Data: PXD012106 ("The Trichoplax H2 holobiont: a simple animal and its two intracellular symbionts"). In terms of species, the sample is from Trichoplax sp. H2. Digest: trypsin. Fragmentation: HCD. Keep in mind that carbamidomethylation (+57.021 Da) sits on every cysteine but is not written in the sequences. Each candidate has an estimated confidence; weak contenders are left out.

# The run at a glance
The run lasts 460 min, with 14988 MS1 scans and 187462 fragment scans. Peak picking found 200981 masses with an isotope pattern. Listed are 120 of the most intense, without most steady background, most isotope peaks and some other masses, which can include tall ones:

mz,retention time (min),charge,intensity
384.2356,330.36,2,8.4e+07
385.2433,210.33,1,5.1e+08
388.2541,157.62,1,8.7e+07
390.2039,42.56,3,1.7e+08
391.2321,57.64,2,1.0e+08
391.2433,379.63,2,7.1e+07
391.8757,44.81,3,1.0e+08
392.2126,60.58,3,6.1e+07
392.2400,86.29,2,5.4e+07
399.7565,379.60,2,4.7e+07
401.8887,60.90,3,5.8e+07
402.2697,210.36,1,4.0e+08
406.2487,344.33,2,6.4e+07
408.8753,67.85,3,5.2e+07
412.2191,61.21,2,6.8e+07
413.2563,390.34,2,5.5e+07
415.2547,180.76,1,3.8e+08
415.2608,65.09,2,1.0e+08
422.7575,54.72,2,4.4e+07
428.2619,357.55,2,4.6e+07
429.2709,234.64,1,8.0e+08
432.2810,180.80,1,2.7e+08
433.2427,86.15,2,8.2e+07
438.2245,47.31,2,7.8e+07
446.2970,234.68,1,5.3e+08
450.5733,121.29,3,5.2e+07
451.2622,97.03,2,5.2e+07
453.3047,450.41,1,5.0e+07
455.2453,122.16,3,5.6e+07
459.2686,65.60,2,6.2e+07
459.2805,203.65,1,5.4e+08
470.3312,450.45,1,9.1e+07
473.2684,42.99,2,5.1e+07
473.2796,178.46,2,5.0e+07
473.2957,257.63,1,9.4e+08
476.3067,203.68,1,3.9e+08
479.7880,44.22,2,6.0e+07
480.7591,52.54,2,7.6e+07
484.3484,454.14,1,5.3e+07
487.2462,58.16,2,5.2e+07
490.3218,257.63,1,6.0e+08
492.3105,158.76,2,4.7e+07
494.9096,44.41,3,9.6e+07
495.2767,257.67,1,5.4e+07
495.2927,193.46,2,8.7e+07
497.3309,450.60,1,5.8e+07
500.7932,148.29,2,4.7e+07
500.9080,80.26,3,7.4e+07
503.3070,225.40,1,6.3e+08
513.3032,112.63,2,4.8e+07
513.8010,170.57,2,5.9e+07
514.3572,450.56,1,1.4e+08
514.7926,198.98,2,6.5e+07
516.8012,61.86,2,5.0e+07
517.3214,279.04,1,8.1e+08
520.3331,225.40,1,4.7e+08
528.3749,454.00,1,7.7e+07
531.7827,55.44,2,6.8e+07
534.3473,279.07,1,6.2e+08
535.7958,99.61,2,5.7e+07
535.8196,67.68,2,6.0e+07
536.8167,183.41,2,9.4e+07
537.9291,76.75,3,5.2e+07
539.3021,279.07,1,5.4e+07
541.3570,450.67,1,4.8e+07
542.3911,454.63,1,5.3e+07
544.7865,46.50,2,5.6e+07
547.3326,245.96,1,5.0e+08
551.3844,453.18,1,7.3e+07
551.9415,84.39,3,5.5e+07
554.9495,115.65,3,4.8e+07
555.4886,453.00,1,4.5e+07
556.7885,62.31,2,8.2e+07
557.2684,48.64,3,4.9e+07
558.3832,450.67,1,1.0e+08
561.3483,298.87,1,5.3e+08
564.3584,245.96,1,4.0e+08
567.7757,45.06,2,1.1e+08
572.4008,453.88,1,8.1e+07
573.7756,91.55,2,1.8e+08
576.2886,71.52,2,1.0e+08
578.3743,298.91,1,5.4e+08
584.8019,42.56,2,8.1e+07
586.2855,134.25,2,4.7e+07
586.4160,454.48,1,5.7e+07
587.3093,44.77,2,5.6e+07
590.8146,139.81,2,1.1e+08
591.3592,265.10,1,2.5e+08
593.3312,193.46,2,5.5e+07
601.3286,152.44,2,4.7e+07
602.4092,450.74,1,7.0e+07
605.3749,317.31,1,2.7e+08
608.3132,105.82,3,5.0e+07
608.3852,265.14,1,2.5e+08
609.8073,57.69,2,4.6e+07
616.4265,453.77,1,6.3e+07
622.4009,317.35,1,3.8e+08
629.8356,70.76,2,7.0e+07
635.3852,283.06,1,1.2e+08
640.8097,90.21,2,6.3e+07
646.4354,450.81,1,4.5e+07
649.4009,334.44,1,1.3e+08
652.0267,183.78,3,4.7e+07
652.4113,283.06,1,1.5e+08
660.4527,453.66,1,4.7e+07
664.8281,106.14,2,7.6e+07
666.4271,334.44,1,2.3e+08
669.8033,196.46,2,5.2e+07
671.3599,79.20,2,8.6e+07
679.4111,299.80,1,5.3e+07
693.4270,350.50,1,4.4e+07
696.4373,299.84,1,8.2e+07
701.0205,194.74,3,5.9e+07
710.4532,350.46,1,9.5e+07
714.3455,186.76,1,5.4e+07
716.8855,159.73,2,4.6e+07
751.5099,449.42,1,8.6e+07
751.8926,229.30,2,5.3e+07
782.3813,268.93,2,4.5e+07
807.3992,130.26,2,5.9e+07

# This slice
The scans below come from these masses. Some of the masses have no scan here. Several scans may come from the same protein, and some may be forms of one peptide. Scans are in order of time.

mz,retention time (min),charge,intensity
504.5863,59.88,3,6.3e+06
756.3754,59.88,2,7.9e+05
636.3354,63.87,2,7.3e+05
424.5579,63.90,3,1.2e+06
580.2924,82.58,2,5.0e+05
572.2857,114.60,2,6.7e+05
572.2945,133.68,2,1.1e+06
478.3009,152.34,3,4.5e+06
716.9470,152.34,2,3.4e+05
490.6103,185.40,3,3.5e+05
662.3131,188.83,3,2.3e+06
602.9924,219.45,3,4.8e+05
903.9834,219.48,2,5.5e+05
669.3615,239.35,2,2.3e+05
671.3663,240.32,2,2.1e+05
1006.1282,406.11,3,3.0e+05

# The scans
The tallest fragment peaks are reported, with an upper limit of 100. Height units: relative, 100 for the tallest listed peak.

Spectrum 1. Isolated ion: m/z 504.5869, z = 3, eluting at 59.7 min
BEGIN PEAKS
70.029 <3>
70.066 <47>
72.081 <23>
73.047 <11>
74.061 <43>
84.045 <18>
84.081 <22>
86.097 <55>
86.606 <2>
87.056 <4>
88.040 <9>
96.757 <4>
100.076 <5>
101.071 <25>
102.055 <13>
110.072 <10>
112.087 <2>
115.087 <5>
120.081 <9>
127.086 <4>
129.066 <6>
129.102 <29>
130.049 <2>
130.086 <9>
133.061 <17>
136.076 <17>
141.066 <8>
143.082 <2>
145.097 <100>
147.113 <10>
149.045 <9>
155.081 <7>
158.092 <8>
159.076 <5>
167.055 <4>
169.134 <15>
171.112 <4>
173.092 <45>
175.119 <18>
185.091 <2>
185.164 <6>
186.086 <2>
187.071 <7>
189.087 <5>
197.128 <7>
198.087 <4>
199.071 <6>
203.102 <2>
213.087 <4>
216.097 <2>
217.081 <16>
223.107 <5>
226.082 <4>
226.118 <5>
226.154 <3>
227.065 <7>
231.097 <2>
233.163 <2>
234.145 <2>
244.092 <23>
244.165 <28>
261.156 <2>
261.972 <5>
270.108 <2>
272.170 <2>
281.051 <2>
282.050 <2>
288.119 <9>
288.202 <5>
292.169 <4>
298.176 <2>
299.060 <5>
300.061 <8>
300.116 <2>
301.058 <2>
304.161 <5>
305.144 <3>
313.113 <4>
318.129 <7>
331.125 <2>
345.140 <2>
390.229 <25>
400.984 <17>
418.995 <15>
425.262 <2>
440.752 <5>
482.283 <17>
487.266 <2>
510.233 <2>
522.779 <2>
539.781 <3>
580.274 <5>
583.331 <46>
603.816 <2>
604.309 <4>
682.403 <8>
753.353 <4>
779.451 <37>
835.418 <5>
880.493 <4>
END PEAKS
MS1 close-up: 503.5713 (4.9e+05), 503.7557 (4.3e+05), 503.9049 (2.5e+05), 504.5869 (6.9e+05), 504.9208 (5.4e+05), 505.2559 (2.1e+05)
Ion assignments: 175.119 -> y1 +R, 288.202 -> y2 +I, 425.262 -> y3 +H, 482.283 -> y4 +G, 583.331 -> y5 +T, 292.169 -> y5²⁺, 682.403 -> y6 +V, 779.451 -> y7 +P, 390.229 -> y7²⁺, 880.493 -> y8 +T, 440.752 -> y8²⁺, 173.092 -> b2 +TA, 288.119 -> b3 +D, 158.092 -> y1-NH3, 539.781 -> y10-H2O²⁺, 603.816 -> y11-H2O²⁺, 604.309 -> y11-NH3²⁺, 155.081 -> b2-H2O, 270.108 -> b3-H2O, 74.061 -> a1, 145.097 -> a2, 141.066 -> TG-H2O internal, 159.076 -> TG internal, 169.134 -> PV-CO internal, 187.071 -> AD internal, 189.087 -> SE-CO internal, 197.128 -> PV internal, 198.087 -> QS-H2O internal, 199.071 -> SE-H2O internal, 203.102 -> ET-CO internal, 213.087 -> ET-H2O internal, 216.097 -> QS internal, 217.081 -> SE internal, 231.097 -> ET internal, 244.092 -> DQ internal, 298.176 -> TPV internal, 300.116 -> SET-H2O internal, 313.113 -> DQS-H2O internal, 318.129 -> SET internal, 331.125 -> DQS internal, 345.140 -> QSE internal, 70.066 -> Imm-P, 72.081 -> Imm-V, 84.045 -> Imm-E-H2O, 86.097 -> Imm-L/I, 88.040 -> Imm-D, 101.071 -> Imm-Q, 102.055 -> Imm-E, 110.072 -> Imm-H, 112.087 -> Imm-R-NH3
ID: TADQSETPVTGHIR [99%]
From: Coatomer subunit beta (TRIADDRAFT_22765, B3RRM9, Trichoplax adhaerens)

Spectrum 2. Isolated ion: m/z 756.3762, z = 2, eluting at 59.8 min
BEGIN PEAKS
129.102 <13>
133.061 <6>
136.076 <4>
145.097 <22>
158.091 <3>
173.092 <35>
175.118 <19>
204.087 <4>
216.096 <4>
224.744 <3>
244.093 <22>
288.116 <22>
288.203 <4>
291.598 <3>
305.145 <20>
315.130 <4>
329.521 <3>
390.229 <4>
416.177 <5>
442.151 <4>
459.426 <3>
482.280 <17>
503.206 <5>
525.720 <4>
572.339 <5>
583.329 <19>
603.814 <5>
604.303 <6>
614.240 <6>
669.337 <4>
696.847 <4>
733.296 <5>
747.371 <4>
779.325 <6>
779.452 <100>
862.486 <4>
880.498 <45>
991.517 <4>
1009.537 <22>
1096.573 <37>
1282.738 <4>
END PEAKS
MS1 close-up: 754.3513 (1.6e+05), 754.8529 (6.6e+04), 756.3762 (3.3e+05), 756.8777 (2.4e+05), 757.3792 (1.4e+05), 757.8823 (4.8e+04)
Same neutral mass as scan 1, in a different charge state and at about the same time. Recurring here: that scan's b3, y1, y2, y4, y5, y7, y7²⁺ and y8.
Ion assignments: 175.118 -> y1 +R, 288.203 -> y2 +I, 482.280 -> y4 +GH, 583.329 -> y5 +T, 779.452 -> y7 +PV, 390.229 -> y7²⁺, 880.498 -> y8 +T, 1009.537 -> y9 +E, 1096.573 -> y10 +S, 173.092 -> b2 +TA, 288.116 -> b3 +D, 416.177 -> b4 +Q, 503.206 -> b5 +S, 733.296 -> b7 +ET, 158.091 -> y1-NH3, 862.486 -> y8-H2O, 991.517 -> y9-H2O, 603.814 -> y11-H2O²⁺, 604.303 -> y11-NH3²⁺, 696.847 -> y13-H2O²⁺, 614.240 -> b6-H2O, 145.097 -> a2, 747.371 -> parent-H2O²⁺, 216.096 -> QS internal, 244.093 -> DQ internal, 315.130 -> ADQ internal
ID: TADQSETPVTGHIR [99%]
From: Coatomer subunit beta (TRIADDRAFT_22765, B3RRM9, Trichoplax adhaerens)

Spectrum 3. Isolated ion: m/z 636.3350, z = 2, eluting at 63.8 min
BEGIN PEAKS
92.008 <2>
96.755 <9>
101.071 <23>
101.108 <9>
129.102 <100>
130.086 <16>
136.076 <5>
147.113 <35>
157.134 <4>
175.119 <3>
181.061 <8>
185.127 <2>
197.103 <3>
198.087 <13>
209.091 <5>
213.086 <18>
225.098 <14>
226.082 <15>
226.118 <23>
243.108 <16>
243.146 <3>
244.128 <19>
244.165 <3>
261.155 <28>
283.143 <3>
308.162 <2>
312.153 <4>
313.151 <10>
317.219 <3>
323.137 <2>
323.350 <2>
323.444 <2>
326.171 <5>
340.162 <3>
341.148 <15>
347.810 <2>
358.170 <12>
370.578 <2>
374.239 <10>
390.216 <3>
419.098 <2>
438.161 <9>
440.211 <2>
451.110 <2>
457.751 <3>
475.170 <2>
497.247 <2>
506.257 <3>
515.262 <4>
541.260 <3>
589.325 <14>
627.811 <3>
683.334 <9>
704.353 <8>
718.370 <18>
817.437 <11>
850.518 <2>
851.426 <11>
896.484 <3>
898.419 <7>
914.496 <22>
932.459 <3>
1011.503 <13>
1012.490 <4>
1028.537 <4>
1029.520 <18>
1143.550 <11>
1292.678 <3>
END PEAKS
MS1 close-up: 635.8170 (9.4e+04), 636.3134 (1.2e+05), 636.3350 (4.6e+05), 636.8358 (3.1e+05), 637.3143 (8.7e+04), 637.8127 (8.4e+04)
Ion assignments: 147.113 -> y1 +K, 261.155 -> y2 +N, 374.239 -> y3 +L, 589.325 -> y5 +SQ, 704.353 -> y6 +D, 817.437 -> y7 +L, 914.496 -> y8 +P, 457.751 -> y8²⁺, 1028.537 -> y9 +N, 1143.550 -> y10 +D, 244.128 -> b2 +KD, 358.170 -> b3 +N, 683.334 -> b6 +PLD, 898.419 -> b8 +SQ, 1011.503 -> b9 +L, 506.257 -> b9²⁺, 129.102 -> y1-H2O, 130.086 -> y1-NH3, 243.146 -> y2-H2O, 896.484 -> y8-H2O, 226.118 -> b2-H2O, 340.162 -> b3-H2O, 341.148 -> b3-NH3, 497.247 -> b9-H2O²⁺, 101.108 -> a1, 627.811 -> parent-NH3²⁺, 326.171 -> PLD internal, 440.211 -> DNPL internal, 541.260 -> PLDSQ internal, 101.071 -> Imm-Q
ID: KDNPLDSQLNK [99%]
From: Coatomer subunit beta (TRIADDRAFT_22765, B3RRM9, Trichoplax adhaerens)

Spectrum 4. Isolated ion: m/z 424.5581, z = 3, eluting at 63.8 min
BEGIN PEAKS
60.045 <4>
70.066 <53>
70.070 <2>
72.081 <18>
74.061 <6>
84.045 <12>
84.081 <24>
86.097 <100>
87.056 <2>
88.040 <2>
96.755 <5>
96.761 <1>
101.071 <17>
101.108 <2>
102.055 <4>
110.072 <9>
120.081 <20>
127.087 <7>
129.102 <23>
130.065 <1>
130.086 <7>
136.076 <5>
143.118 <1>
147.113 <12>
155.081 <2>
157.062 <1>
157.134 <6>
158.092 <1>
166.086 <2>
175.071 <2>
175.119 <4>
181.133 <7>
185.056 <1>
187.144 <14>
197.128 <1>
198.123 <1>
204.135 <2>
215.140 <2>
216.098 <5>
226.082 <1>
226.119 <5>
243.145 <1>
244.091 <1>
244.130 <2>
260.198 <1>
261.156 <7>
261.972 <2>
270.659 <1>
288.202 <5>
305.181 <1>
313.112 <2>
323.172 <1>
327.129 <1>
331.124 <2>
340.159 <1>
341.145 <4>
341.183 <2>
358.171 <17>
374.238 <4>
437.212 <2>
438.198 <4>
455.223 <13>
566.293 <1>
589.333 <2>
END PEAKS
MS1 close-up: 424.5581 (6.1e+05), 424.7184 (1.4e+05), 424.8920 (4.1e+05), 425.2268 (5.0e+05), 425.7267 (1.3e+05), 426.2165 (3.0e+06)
Same neutral mass as scan 3, at another charge and at about the same time. Recurring here: scan 3's b2, b3, y1, y2, y3 and y5.
Ion assignments: 147.113 -> y1 +K, 74.061 -> y1²⁺, 261.156 -> y2 +N, 374.238 -> y3 +L, 589.333 -> y5 +SQ, 244.130 -> b2 +KD, 358.171 -> b3 +N, 455.223 -> b4 +P, 129.102 -> y1-H2O, 130.086 -> y1-NH3, 243.145 -> y2-H2O, 226.119 -> b2-H2O, 340.159 -> b3-H2O, 341.145 -> b3-NH3, 437.212 -> b4-H2O, 438.198 -> b4-NH3, 101.108 -> a1, 216.098 -> SQ internal, 313.112 -> DSQ-H2O internal, 327.129 -> DNP internal, 331.124 -> DSQ internal, 60.045 -> Imm-S, 70.066 -> Imm-P, 84.045 -> Imm-Q-NH3, 84.081 -> Imm-K-NH3, 86.097 -> Imm-L/I, 87.056 -> Imm-N, 88.040 -> Imm-D, 101.071 -> Imm-Q
ID: KDNPLDSQLNK [99%]
From: Coatomer subunit beta (TRIADDRAFT_22765, B3RRM9, Trichoplax adhaerens)

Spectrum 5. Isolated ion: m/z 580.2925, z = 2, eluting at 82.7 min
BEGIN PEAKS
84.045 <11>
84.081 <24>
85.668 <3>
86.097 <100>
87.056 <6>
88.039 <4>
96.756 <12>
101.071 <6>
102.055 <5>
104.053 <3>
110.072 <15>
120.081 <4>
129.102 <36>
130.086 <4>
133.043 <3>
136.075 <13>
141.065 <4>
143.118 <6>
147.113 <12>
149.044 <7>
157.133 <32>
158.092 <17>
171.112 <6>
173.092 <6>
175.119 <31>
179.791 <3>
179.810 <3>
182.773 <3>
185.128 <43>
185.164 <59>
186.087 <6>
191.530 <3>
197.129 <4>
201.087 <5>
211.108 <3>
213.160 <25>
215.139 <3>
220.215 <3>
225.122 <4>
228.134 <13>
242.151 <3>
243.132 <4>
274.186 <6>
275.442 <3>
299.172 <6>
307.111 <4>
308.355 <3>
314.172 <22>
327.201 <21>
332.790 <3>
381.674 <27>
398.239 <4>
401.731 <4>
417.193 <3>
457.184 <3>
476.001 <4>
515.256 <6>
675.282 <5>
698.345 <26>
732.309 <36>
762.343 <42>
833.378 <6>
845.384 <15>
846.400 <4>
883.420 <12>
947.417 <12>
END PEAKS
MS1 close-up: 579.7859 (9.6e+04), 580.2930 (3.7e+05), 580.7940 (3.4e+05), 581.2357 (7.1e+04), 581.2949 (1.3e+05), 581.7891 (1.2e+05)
Ion assignments: 175.119 -> y1 +R, 274.186 -> y2 +V, 762.343 -> y6, 381.674 -> y6²⁺, 833.378 -> y7 +A, 417.193 -> y7²⁺, 947.417 -> y8 +N, 213.160 -> b2 +VL, 327.201 -> b3 +N, 398.239 -> b4 +A, 158.092 -> y1-NH3, 698.345 -> y6-CH4SO, 883.420 -> y8-CH4SO, 185.164 -> a2, 186.087 -> NA internal, 228.134 -> LN internal, 299.172 -> LNA internal, 84.045 -> Imm-E-H2O, 86.097 -> Imm-L/I, 87.056 -> Imm-N, 88.039 -> Imm-D, 102.055 -> Imm-E, 104.053 -> Imm-M
ID: VLNAPDM(ox)EVR [99%]
From: Coatomer subunit beta (TRIADDRAFT_22765, B3RRM9, Trichoplax adhaerens)

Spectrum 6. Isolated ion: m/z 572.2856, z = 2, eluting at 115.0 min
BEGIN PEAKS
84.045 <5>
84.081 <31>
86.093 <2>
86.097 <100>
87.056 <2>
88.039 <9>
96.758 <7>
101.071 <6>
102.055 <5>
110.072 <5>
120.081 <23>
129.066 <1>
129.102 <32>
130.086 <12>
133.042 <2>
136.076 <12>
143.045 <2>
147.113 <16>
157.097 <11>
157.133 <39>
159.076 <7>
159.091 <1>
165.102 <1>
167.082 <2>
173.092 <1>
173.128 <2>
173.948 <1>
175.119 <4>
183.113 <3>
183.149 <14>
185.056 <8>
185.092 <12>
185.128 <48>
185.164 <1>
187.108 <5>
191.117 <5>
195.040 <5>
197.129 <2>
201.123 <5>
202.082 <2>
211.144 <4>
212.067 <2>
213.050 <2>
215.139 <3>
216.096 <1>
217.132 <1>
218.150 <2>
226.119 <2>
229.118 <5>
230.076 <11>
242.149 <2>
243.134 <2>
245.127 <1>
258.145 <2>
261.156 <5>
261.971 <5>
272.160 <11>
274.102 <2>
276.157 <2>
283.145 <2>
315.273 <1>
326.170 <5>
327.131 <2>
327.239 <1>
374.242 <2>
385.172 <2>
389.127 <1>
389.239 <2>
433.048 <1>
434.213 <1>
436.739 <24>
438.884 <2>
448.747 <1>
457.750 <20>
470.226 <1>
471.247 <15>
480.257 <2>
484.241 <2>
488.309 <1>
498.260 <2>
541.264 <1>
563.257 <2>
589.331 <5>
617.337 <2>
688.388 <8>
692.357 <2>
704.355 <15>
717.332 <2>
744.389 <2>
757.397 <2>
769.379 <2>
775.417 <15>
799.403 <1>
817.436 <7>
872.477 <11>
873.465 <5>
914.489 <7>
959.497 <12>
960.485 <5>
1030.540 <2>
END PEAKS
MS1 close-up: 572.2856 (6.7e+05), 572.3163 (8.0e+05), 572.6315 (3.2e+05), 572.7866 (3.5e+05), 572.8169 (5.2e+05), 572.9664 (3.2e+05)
Compared with scan 4, the neutral mass is about 128.10 Da lighter. Recurring here: that scan's y1, y2, y3 and y5. Moved by the same mass: that scan's b3 to 230.076 (b2 here), b4 to 327.131 (b3 here).
Ion assignments: 147.113 -> y1 +K, 261.156 -> y2 +N, 374.242 -> y3 +L, 589.331 -> y5 +SQ, 704.355 -> y6 +D, 817.436 -> y7 +L, 914.489 -> y8 +P, 457.750 -> y8²⁺, 230.076 -> b2 +DN, 327.131 -> b3 +P, 129.102 -> y1-H2O, 130.086 -> y1-NH3, 448.747 -> y8-H2O²⁺, 212.067 -> b2-H2O, 213.050 -> b2-NH3, 88.039 -> a1, 202.082 -> a2, 326.170 -> PLD internal, 541.264 -> PLDSQ internal, 84.045 -> Imm-Q-NH3, 84.081 -> Imm-K-NH3, 86.097 -> Imm-L/I, 87.056 -> Imm-N, 101.071 -> Imm-Q
ID: DNPLDSQLNK [99%]
From: Coatomer subunit beta (TRIADDRAFT_22765, B3RRM9, Trichoplax adhaerens)

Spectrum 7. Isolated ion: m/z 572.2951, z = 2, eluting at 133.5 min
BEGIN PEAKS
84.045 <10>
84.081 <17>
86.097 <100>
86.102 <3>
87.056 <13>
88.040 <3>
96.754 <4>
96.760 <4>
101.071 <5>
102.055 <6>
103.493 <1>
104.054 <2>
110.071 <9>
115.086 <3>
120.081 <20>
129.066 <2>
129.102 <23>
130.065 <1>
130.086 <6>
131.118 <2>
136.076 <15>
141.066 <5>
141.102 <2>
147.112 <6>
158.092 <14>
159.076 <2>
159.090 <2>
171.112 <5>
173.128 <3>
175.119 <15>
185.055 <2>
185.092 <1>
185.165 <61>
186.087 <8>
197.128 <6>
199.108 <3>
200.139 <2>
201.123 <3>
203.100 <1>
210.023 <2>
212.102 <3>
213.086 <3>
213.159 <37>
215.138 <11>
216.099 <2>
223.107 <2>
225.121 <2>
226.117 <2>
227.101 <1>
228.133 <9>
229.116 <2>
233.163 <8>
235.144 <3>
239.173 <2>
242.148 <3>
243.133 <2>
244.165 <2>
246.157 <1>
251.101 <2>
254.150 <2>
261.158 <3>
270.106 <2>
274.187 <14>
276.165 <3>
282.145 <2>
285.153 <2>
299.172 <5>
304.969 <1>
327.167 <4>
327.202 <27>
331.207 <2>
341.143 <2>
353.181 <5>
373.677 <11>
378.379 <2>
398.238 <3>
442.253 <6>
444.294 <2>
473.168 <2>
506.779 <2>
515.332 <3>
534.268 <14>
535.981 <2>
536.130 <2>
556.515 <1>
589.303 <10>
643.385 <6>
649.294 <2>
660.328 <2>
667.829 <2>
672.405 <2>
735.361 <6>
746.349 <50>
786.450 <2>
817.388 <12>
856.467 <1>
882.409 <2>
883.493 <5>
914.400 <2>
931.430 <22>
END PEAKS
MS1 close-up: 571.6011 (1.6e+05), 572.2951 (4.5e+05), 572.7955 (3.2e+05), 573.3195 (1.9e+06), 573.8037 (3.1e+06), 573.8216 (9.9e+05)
Relative to scan 5, the neutral mass is about 15.99 Da lighter. Recurring here: that scan's b2, b3, b4, y1 and y2. Shifted by that mass, divided by the ion's charge: that scan's y6 to 746.349, y6²⁺ to 373.677, y7 to 817.388, y8 to 931.430.
Ion assignments: 175.119 -> y1 +R, 274.187 -> y2 +V, 534.268 -> y4 +ME, 649.294 -> y5 +D, 746.349 -> y6 +P, 373.677 -> y6²⁺, 817.388 -> y7 +A, 931.430 -> y8 +N, 213.159 -> b2 +VL, 327.202 -> b3 +N, 398.238 -> b4 +A, 158.092 -> y1-NH3, 914.400 -> y8-NH3, 185.165 -> a2, 185.092 -> PD-CO internal, 186.087 -> NA internal, 200.139 -> LN-CO internal, 201.123 -> EV-CO internal, 213.086 -> PD internal, 228.133 -> LN internal, 229.116 -> EV internal, 299.172 -> LNA internal, 473.168 -> PDME internal, 84.045 -> Imm-E-H2O, 86.097 -> Imm-L/I, 87.056 -> Imm-N, 88.040 -> Imm-D, 102.055 -> Imm-E, 104.054 -> Imm-M
ID: VLNAPDMEVR [99%]
From: Coatomer subunit beta (TRIADDRAFT_22765, B3RRM9, Trichoplax adhaerens)

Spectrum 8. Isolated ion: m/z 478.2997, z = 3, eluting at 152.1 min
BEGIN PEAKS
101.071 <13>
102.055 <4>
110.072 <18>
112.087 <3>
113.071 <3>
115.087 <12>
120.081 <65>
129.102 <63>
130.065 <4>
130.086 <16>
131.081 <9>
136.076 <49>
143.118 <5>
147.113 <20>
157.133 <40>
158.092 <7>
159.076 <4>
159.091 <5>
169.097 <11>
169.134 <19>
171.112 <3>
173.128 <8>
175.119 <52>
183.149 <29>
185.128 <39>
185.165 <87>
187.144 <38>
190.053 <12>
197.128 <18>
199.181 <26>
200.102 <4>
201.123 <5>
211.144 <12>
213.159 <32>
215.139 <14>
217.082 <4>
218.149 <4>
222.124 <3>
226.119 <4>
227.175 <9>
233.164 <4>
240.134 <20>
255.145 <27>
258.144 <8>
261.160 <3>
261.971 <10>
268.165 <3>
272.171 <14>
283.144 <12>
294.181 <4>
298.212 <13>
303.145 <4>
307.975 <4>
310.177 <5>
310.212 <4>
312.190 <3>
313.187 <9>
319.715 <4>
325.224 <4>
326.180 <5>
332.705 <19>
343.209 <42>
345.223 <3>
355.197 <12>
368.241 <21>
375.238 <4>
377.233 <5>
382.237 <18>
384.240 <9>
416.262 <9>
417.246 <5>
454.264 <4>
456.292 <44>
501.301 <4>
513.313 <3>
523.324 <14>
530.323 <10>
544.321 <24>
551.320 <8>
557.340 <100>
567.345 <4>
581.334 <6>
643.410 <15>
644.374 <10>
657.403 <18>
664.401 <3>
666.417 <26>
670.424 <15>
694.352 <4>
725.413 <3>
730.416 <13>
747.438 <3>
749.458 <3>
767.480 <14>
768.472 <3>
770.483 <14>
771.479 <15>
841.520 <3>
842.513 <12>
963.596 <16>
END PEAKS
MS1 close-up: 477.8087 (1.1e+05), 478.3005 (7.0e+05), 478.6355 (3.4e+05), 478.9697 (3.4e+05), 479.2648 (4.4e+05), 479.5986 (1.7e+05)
Ion assignments: 175.119 -> y1 +R, 272.171 -> y2 +P, 343.209 -> y3 +A, 456.292 -> y4 +I, 557.340 -> y5 +T, 670.424 -> y6 +I, 767.480 -> y7 +P, 384.240 -> y7²⁺, 963.596 -> y9 +PV, 213.159 -> b2 +LV, 567.345 -> b5 +EKP, 666.417 -> b6 +V, 382.237 -> b7²⁺ +P, 158.092 -> y1-NH3, 255.145 -> y2-NH3, 326.180 -> y3-NH3, 749.458 -> y7-H2O, 375.238 -> y7-H2O²⁺, 185.165 -> a2, 294.181 -> PVP internal, 310.212 -> VPI internal, 312.190 -> PIT internal, 325.224 -> KPV internal, 355.197 -> EKP internal, 454.264 -> VEKP internal, 102.055 -> Imm-E, 112.087 -> Imm-R-NH3
ID: LVEKPVPITIAPR [99%]
From: Coatomer subunit beta (TRIADDRAFT_22765, B3RRM9, Trichoplax adhaerens)

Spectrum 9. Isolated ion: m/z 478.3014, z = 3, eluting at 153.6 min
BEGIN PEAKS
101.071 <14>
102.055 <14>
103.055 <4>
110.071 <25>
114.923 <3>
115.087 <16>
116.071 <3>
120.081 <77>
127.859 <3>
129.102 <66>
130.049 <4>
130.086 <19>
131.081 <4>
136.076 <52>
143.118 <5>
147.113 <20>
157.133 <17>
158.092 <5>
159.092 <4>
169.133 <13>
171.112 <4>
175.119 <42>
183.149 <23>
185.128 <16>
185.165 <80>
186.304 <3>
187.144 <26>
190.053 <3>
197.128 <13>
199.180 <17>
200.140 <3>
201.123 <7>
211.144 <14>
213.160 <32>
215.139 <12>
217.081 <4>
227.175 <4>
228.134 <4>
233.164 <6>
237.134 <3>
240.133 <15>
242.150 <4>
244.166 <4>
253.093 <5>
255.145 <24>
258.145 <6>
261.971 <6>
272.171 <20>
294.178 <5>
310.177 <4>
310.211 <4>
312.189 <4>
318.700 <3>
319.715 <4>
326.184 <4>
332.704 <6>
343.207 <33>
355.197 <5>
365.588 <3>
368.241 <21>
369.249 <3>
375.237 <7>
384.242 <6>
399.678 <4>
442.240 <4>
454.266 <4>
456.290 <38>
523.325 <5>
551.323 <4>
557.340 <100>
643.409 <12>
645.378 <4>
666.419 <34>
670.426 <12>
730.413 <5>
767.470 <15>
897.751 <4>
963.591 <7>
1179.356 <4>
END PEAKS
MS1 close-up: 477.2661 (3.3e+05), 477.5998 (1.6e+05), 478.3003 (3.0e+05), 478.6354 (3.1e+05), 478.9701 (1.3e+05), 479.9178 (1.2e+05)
The same precursor as scan 8, but 2 min later. The peaks in common include scan 8's y2, y3, y4, y5, y6, y7, y7²⁺ and y9.
Ion assignments: 175.119 -> y1 +R, 272.171 -> y2 +P, 343.207 -> y3 +A, 456.290 -> y4 +I, 557.340 -> y5 +T, 670.426 -> y6 +I, 767.470 -> y7 +P, 384.242 -> y7²⁺, 963.591 -> y9 +PV, 213.160 -> b2 +LV, 666.419 -> b6, 158.092 -> y1-NH3, 255.145 -> y2-NH3, 326.184 -> y3-NH3, 375.237 -> y7-H2O²⁺, 185.165 -> a2, 157.133 -> IA-CO internal, 169.133 -> PV-CO internal, 183.149 -> PI-CO internal, 185.128 -> IA internal, 187.144 -> IT-CO internal, 197.128 -> PV internal, 211.144 -> PI internal, 215.139 -> IT internal, 240.133 -> EK-H2O internal, 258.145 -> EK internal, 294.178 -> PVP internal, 310.211 -> VPI internal, 312.189 -> PIT internal, 355.197 -> EKP internal, 454.266 -> VEKP internal, 102.055 -> Imm-E
ID: LVEKPVPITIAPR [99%]
From: Coatomer subunit beta (TRIADDRAFT_22765, B3RRM9, Trichoplax adhaerens)

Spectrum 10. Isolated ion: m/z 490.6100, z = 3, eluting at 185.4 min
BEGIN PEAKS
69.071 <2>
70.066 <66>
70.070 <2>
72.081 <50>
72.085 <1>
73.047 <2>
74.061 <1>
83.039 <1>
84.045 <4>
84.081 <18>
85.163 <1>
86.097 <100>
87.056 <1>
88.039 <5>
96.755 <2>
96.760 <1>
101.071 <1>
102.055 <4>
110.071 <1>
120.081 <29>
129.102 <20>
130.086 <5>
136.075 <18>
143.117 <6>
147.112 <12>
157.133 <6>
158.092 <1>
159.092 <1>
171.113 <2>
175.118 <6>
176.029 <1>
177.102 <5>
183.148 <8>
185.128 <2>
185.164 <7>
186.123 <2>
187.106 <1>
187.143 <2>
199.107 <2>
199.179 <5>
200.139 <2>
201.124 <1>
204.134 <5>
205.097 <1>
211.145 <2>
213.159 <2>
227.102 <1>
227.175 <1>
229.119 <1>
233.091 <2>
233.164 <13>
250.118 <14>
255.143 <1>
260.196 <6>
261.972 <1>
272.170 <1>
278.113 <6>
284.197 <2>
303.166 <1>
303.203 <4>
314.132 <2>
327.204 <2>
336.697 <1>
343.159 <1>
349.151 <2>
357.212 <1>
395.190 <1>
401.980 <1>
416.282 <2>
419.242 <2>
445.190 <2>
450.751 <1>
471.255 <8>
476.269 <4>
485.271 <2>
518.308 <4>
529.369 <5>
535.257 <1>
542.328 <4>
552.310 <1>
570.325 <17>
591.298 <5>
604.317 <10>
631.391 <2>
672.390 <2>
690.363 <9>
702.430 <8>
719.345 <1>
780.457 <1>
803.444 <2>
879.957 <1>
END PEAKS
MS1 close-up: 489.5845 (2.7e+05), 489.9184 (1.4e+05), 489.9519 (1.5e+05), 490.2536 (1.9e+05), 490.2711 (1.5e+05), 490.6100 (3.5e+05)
Ion assignments: 147.112 -> y1 +K, 74.061 -> y1²⁺, 260.196 -> y2 +L, 476.269 -> y4 +SE, 591.298 -> y5 +D, 690.363 -> y6 +V, 803.444 -> y7 +L, 450.751 -> y8²⁺ +P, 186.123 -> b2 +KG, 471.255 -> b5 +LGD, 570.325 -> b6 +V, 780.457 -> b8 +PL, 129.102 -> y1-H2O, 130.086 -> y1-NH3, 552.310 -> b6-H2O, 542.328 -> a6, 143.117 -> GL-CO internal, 171.113 -> GL internal, 183.148 -> PL-CO internal, 185.164 -> LV-CO internal, 211.145 -> PL internal, 213.159 -> LV internal, 343.159 -> GLGD internal, 445.190 -> DSEL internal, 70.066 -> Imm-P, 72.081 -> Imm-V, 84.045 -> Imm-E-H2O, 84.081 -> Imm-K-NH3, 86.097 -> Imm-L/I, 88.039 -> Imm-D, 102.055 -> Imm-E
ID: KGLGDVPLVDSELK [99%]
From: Coatomer subunit beta (TRIADDRAFT_22765, B3RRM9, Trichoplax adhaerens)

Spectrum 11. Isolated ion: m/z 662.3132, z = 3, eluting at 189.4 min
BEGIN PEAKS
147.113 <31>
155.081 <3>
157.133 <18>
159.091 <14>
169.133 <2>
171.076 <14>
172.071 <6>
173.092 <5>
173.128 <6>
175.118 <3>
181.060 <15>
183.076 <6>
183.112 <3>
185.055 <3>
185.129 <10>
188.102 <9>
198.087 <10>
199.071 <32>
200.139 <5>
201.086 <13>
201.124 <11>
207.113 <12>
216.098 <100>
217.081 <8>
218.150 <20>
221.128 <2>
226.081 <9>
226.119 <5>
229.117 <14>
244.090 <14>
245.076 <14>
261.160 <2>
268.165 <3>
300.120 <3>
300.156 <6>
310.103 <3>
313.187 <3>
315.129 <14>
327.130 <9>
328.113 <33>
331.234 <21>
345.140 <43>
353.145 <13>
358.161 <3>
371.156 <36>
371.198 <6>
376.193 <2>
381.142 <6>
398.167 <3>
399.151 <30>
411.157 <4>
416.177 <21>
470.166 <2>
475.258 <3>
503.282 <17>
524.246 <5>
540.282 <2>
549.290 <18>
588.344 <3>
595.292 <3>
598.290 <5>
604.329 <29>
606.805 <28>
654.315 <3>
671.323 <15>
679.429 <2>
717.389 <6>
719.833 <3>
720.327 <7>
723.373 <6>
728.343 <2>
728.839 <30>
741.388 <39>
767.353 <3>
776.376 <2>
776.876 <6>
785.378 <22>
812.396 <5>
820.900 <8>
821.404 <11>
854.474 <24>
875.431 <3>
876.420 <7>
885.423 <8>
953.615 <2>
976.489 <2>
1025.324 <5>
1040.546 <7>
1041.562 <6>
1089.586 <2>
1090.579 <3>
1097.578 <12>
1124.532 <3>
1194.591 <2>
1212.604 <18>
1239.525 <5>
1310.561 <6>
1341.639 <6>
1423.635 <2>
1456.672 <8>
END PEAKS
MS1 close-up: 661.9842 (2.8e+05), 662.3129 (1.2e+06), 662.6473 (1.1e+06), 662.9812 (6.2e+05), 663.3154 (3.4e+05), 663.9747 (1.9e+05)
Ion assignments: no assignments
ID: no reliable match

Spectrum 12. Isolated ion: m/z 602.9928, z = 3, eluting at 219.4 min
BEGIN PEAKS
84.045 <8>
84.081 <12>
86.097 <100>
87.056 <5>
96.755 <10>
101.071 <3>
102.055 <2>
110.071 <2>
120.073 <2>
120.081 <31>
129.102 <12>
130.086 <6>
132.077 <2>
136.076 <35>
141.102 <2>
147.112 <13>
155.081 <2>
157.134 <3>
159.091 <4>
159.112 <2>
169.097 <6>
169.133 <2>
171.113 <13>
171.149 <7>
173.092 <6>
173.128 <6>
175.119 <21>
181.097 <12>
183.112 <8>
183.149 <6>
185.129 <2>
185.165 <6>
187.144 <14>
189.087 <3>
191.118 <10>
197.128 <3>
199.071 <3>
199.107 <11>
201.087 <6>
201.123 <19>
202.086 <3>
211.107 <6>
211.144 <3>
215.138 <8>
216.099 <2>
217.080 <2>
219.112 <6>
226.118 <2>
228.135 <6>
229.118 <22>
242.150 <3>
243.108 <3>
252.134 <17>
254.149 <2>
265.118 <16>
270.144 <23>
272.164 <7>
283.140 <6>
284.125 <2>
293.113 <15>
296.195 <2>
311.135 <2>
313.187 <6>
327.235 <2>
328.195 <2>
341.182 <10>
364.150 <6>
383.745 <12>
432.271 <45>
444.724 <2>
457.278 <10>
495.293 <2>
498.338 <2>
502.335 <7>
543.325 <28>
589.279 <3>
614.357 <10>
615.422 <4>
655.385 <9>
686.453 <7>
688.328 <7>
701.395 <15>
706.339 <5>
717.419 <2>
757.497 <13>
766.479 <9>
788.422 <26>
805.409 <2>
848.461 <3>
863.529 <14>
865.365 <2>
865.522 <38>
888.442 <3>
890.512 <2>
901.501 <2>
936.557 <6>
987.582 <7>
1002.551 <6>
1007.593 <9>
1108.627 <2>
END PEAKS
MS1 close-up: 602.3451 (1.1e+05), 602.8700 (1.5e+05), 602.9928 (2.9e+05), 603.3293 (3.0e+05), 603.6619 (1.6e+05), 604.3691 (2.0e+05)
Ion assignments: 175.119 -> y1 +R, 543.325 -> y5, 272.164 -> y5²⁺, 614.357 -> y6 +A, 701.395 -> y7 +S, 788.422 -> y8 +S, 901.501 -> y9 +L, 1002.551 -> y10 +T, 293.113 -> b2 +YE, 364.150 -> b3 +A, 706.339 -> b7, 805.409 -> b8 +V, 328.195 -> y3-NH3, 688.328 -> b7-H2O, 888.442 -> b9-H2O, 265.118 -> a2, 252.134 -> APT-H2O internal, 270.144 -> APT internal, 341.182 -> APTA internal, 84.045 -> Imm-E-H2O, 86.097 -> Imm-L/I, 102.055 -> Imm-E, 136.076 -> Imm-Y
ID: YEAAGTLVTLSSAPTAVR [99%]
From: Coatomer subunit beta (TRIADDRAFT_22765, B3RRM9, Trichoplax adhaerens)
Another precursor seems to contribute: FATEAAITILR, 2+, precursor 603.35. Ions: 219.112 -> b2, 502.335 -> y4, 686.453 -> y6, 757.497 -> y7, 987.582 -> y9

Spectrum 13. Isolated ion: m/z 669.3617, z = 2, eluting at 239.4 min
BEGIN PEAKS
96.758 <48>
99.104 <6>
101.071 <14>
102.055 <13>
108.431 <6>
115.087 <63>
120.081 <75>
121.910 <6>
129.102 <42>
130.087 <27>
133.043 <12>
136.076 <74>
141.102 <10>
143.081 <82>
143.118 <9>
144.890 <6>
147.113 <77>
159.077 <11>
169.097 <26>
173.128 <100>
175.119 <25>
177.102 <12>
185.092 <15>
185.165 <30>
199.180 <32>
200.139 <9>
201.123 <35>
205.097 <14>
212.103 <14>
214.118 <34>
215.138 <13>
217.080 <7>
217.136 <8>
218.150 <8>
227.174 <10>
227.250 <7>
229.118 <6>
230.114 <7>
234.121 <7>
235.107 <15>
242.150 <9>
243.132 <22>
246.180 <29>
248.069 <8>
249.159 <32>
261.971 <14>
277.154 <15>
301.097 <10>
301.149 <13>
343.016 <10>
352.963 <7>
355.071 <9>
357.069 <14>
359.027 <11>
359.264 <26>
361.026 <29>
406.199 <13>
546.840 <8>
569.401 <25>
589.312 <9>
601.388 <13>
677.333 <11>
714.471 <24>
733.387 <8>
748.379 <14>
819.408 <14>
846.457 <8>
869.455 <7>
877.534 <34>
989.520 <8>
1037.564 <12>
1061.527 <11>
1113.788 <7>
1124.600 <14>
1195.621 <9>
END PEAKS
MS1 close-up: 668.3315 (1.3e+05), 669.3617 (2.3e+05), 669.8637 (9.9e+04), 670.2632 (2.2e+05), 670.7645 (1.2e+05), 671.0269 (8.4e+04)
Ion assignments: 147.113 -> y1 +K, 246.180 -> y2 +V, 359.264 -> y3 +I, 601.388 -> y5 +EL, 714.471 -> y6 +I, 877.534 -> y7 +Y, 1037.564 -> y8 +C, 1124.600 -> y9 +S, 1195.621 -> y10 +A, 143.081 -> b2 +AA, 214.118 -> b3 +A, 301.149 -> b4 +S, 129.102 -> y1-H2O, 130.087 -> y1-NH3, 589.312 -> y10-H2O²⁺, 115.087 -> a2, 212.103 -> AAS-H2O internal, 230.114 -> AAS internal, 102.055 -> Imm-E, 133.043 -> Imm-C(cam), 136.076 -> Imm-Y
ID: AAASCYIELIVK [99%]
From: Coatomer subunit beta (TRIADDRAFT_22765, B3RRM9, Trichoplax adhaerens)

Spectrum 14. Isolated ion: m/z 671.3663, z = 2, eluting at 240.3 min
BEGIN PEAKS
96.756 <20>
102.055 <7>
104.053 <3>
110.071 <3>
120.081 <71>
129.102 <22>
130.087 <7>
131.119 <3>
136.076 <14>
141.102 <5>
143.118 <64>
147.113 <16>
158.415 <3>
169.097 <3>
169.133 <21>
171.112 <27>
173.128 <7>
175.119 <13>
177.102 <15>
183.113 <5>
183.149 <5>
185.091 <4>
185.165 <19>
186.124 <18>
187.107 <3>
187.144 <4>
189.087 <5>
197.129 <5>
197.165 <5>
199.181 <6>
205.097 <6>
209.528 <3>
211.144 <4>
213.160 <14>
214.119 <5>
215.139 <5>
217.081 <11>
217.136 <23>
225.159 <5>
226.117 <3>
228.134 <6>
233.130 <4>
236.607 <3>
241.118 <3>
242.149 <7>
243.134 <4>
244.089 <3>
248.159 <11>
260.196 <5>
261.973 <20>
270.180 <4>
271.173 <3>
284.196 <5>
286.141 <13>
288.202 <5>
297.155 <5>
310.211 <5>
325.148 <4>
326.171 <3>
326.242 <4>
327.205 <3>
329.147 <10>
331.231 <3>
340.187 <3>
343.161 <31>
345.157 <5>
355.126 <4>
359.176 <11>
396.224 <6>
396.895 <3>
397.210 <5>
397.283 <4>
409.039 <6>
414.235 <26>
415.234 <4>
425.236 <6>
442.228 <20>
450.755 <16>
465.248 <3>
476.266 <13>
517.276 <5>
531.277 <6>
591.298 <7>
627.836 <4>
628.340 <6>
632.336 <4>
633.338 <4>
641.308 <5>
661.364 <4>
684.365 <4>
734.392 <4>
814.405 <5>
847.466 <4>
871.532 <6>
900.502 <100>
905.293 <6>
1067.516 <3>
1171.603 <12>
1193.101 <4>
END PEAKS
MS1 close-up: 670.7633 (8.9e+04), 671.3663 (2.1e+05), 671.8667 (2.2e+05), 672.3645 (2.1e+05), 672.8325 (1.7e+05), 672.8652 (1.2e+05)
Against scan 10, the neutral mass is about 128.09 Da lighter. The peaks in common include that scan's y1, y2, y4, y5 and y8²⁺. Moved by the same mass: that scan's b5 to 343.161 (b4 here), b6 to 442.228 (b5 here).
Ion assignments: 147.113 -> y1 +K, 260.196 -> y2 +L, 476.266 -> y4 +SE, 591.298 -> y5 +D, 900.502 -> y8 +PLV, 450.755 -> y8²⁺, 171.112 -> b2 +GL, 228.134 -> b3 +G, 343.161 -> b4 +D, 442.228 -> b5 +V, 129.102 -> y1-H2O, 130.087 -> y1-NH3, 325.148 -> b4-H2O, 143.118 -> a2, 414.235 -> a5, 286.141 -> LGD internal, 310.211 -> VPL internal, 425.236 -> DVPL internal, 641.308 -> PLVDSE internal, 102.055 -> Imm-E
ID: GLGDVPLVDSELK [99%]
From: Coatomer subunit beta (TRIADDRAFT_22765, B3RRM9, Trichoplax adhaerens)

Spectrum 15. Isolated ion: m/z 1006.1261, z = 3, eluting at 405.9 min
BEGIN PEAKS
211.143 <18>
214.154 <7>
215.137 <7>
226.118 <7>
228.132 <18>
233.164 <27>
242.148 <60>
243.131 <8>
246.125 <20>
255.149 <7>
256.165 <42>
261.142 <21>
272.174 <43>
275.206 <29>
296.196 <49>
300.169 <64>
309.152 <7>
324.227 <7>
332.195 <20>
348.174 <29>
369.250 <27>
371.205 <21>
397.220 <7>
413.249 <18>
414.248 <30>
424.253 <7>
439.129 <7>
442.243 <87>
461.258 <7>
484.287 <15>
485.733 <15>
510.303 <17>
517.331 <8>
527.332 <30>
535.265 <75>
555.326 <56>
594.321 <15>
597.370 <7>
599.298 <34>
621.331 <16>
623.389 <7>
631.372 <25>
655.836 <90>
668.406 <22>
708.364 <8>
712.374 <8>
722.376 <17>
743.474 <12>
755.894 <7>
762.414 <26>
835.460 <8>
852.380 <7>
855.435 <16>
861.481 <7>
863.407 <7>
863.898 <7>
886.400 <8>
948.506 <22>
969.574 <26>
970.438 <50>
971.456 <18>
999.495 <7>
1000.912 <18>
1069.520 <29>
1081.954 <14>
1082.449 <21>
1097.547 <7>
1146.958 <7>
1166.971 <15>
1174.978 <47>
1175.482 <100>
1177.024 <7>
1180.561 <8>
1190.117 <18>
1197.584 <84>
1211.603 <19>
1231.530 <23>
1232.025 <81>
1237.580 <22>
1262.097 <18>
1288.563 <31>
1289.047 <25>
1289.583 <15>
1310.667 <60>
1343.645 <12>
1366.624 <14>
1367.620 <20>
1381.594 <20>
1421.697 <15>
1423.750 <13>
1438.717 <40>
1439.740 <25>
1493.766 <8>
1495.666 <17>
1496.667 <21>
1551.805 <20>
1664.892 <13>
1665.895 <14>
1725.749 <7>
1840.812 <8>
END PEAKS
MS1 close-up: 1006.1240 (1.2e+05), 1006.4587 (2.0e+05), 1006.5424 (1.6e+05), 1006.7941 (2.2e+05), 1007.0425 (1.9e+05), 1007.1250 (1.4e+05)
Ion assignments: 275.206 -> y2 +KK, 517.331 -> y4 +EI, 631.372 -> y5 +N, 762.414 -> y6 +M, 861.481 -> y7 +V, 948.506 -> y8 +S, 1237.580 -> y10 +CE, 1366.624 -> y11 +E, 1495.666 -> y12 +E, 1081.954 -> y17²⁺, 1174.978 -> y19²⁺ +GE, 1231.530 -> y20²⁺ +L, 256.165 -> b3 +AAI, 442.243 -> b4 +W, 555.326 -> b5 +L, 668.406 -> b6 +L, 414.248 -> a4, 527.332 -> a5, 1082.449 -> y17²⁺ 13C, 1175.482 -> y19²⁺ 13C, 1367.620 -> y11 13C, 1496.667 -> y12 13C
ID: AAIWLLGEYCDTQEECESVMNEIKK [99%]
From: Coatomer subunit beta (TRIADDRAFT_22765, B3RRM9, Trichoplax adhaerens)

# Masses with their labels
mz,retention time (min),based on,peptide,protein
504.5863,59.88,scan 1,TADQSETPVTGHIR,Coatomer subunit beta (B3RRM9)
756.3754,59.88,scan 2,TADQSETPVTGHIR,Coatomer subunit beta (B3RRM9)
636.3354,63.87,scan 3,KDNPLDSQLNK,Coatomer subunit beta (B3RRM9)
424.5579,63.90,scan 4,KDNPLDSQLNK,Coatomer subunit beta (B3RRM9)
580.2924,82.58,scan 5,VLNAPDM(ox)EVR,Coatomer subunit beta (B3RRM9)
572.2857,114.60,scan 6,DNPLDSQLNK,Coatomer subunit beta (B3RRM9)
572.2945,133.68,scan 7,VLNAPDMEVR,Coatomer subunit beta (B3RRM9)
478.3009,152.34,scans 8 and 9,LVEKPVPITIAPR,Coatomer subunit beta (B3RRM9)
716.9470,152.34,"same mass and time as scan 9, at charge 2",LVEKPVPITIAPR,Coatomer subunit beta (B3RRM9)
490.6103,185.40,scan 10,KGLGDVPLVDSELK,Coatomer subunit beta (B3RRM9)
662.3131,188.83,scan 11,unassigned,-
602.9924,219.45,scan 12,YEAAGTLVTLSSAPTAVR,Coatomer subunit beta (B3RRM9)
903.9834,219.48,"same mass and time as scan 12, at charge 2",YEAAGTLVTLSSAPTAVR,Coatomer subunit beta (B3RRM9)
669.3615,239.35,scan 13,AAASCYIELIVK,Coatomer subunit beta (B3RRM9)
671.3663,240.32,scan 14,GLGDVPLVDSELK,Coatomer subunit beta (B3RRM9)
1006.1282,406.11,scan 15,AAIWLLGEYCDTQEECESVMNEIKK,Coatomer subunit beta (B3RRM9)

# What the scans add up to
- Scans 1, 2, 3, 4, 5, 6, 7, 8, 9, 10, 12, 13, 14 and 15: 10 peptides of Coatomer subunit beta (TRIADDRAFT_22765, B3RRM9, Trichoplax adhaerens). These scans cover residues 263-292, 329-338, 469-506, 713-723, 776-788 and 923-936 of its 960 residues.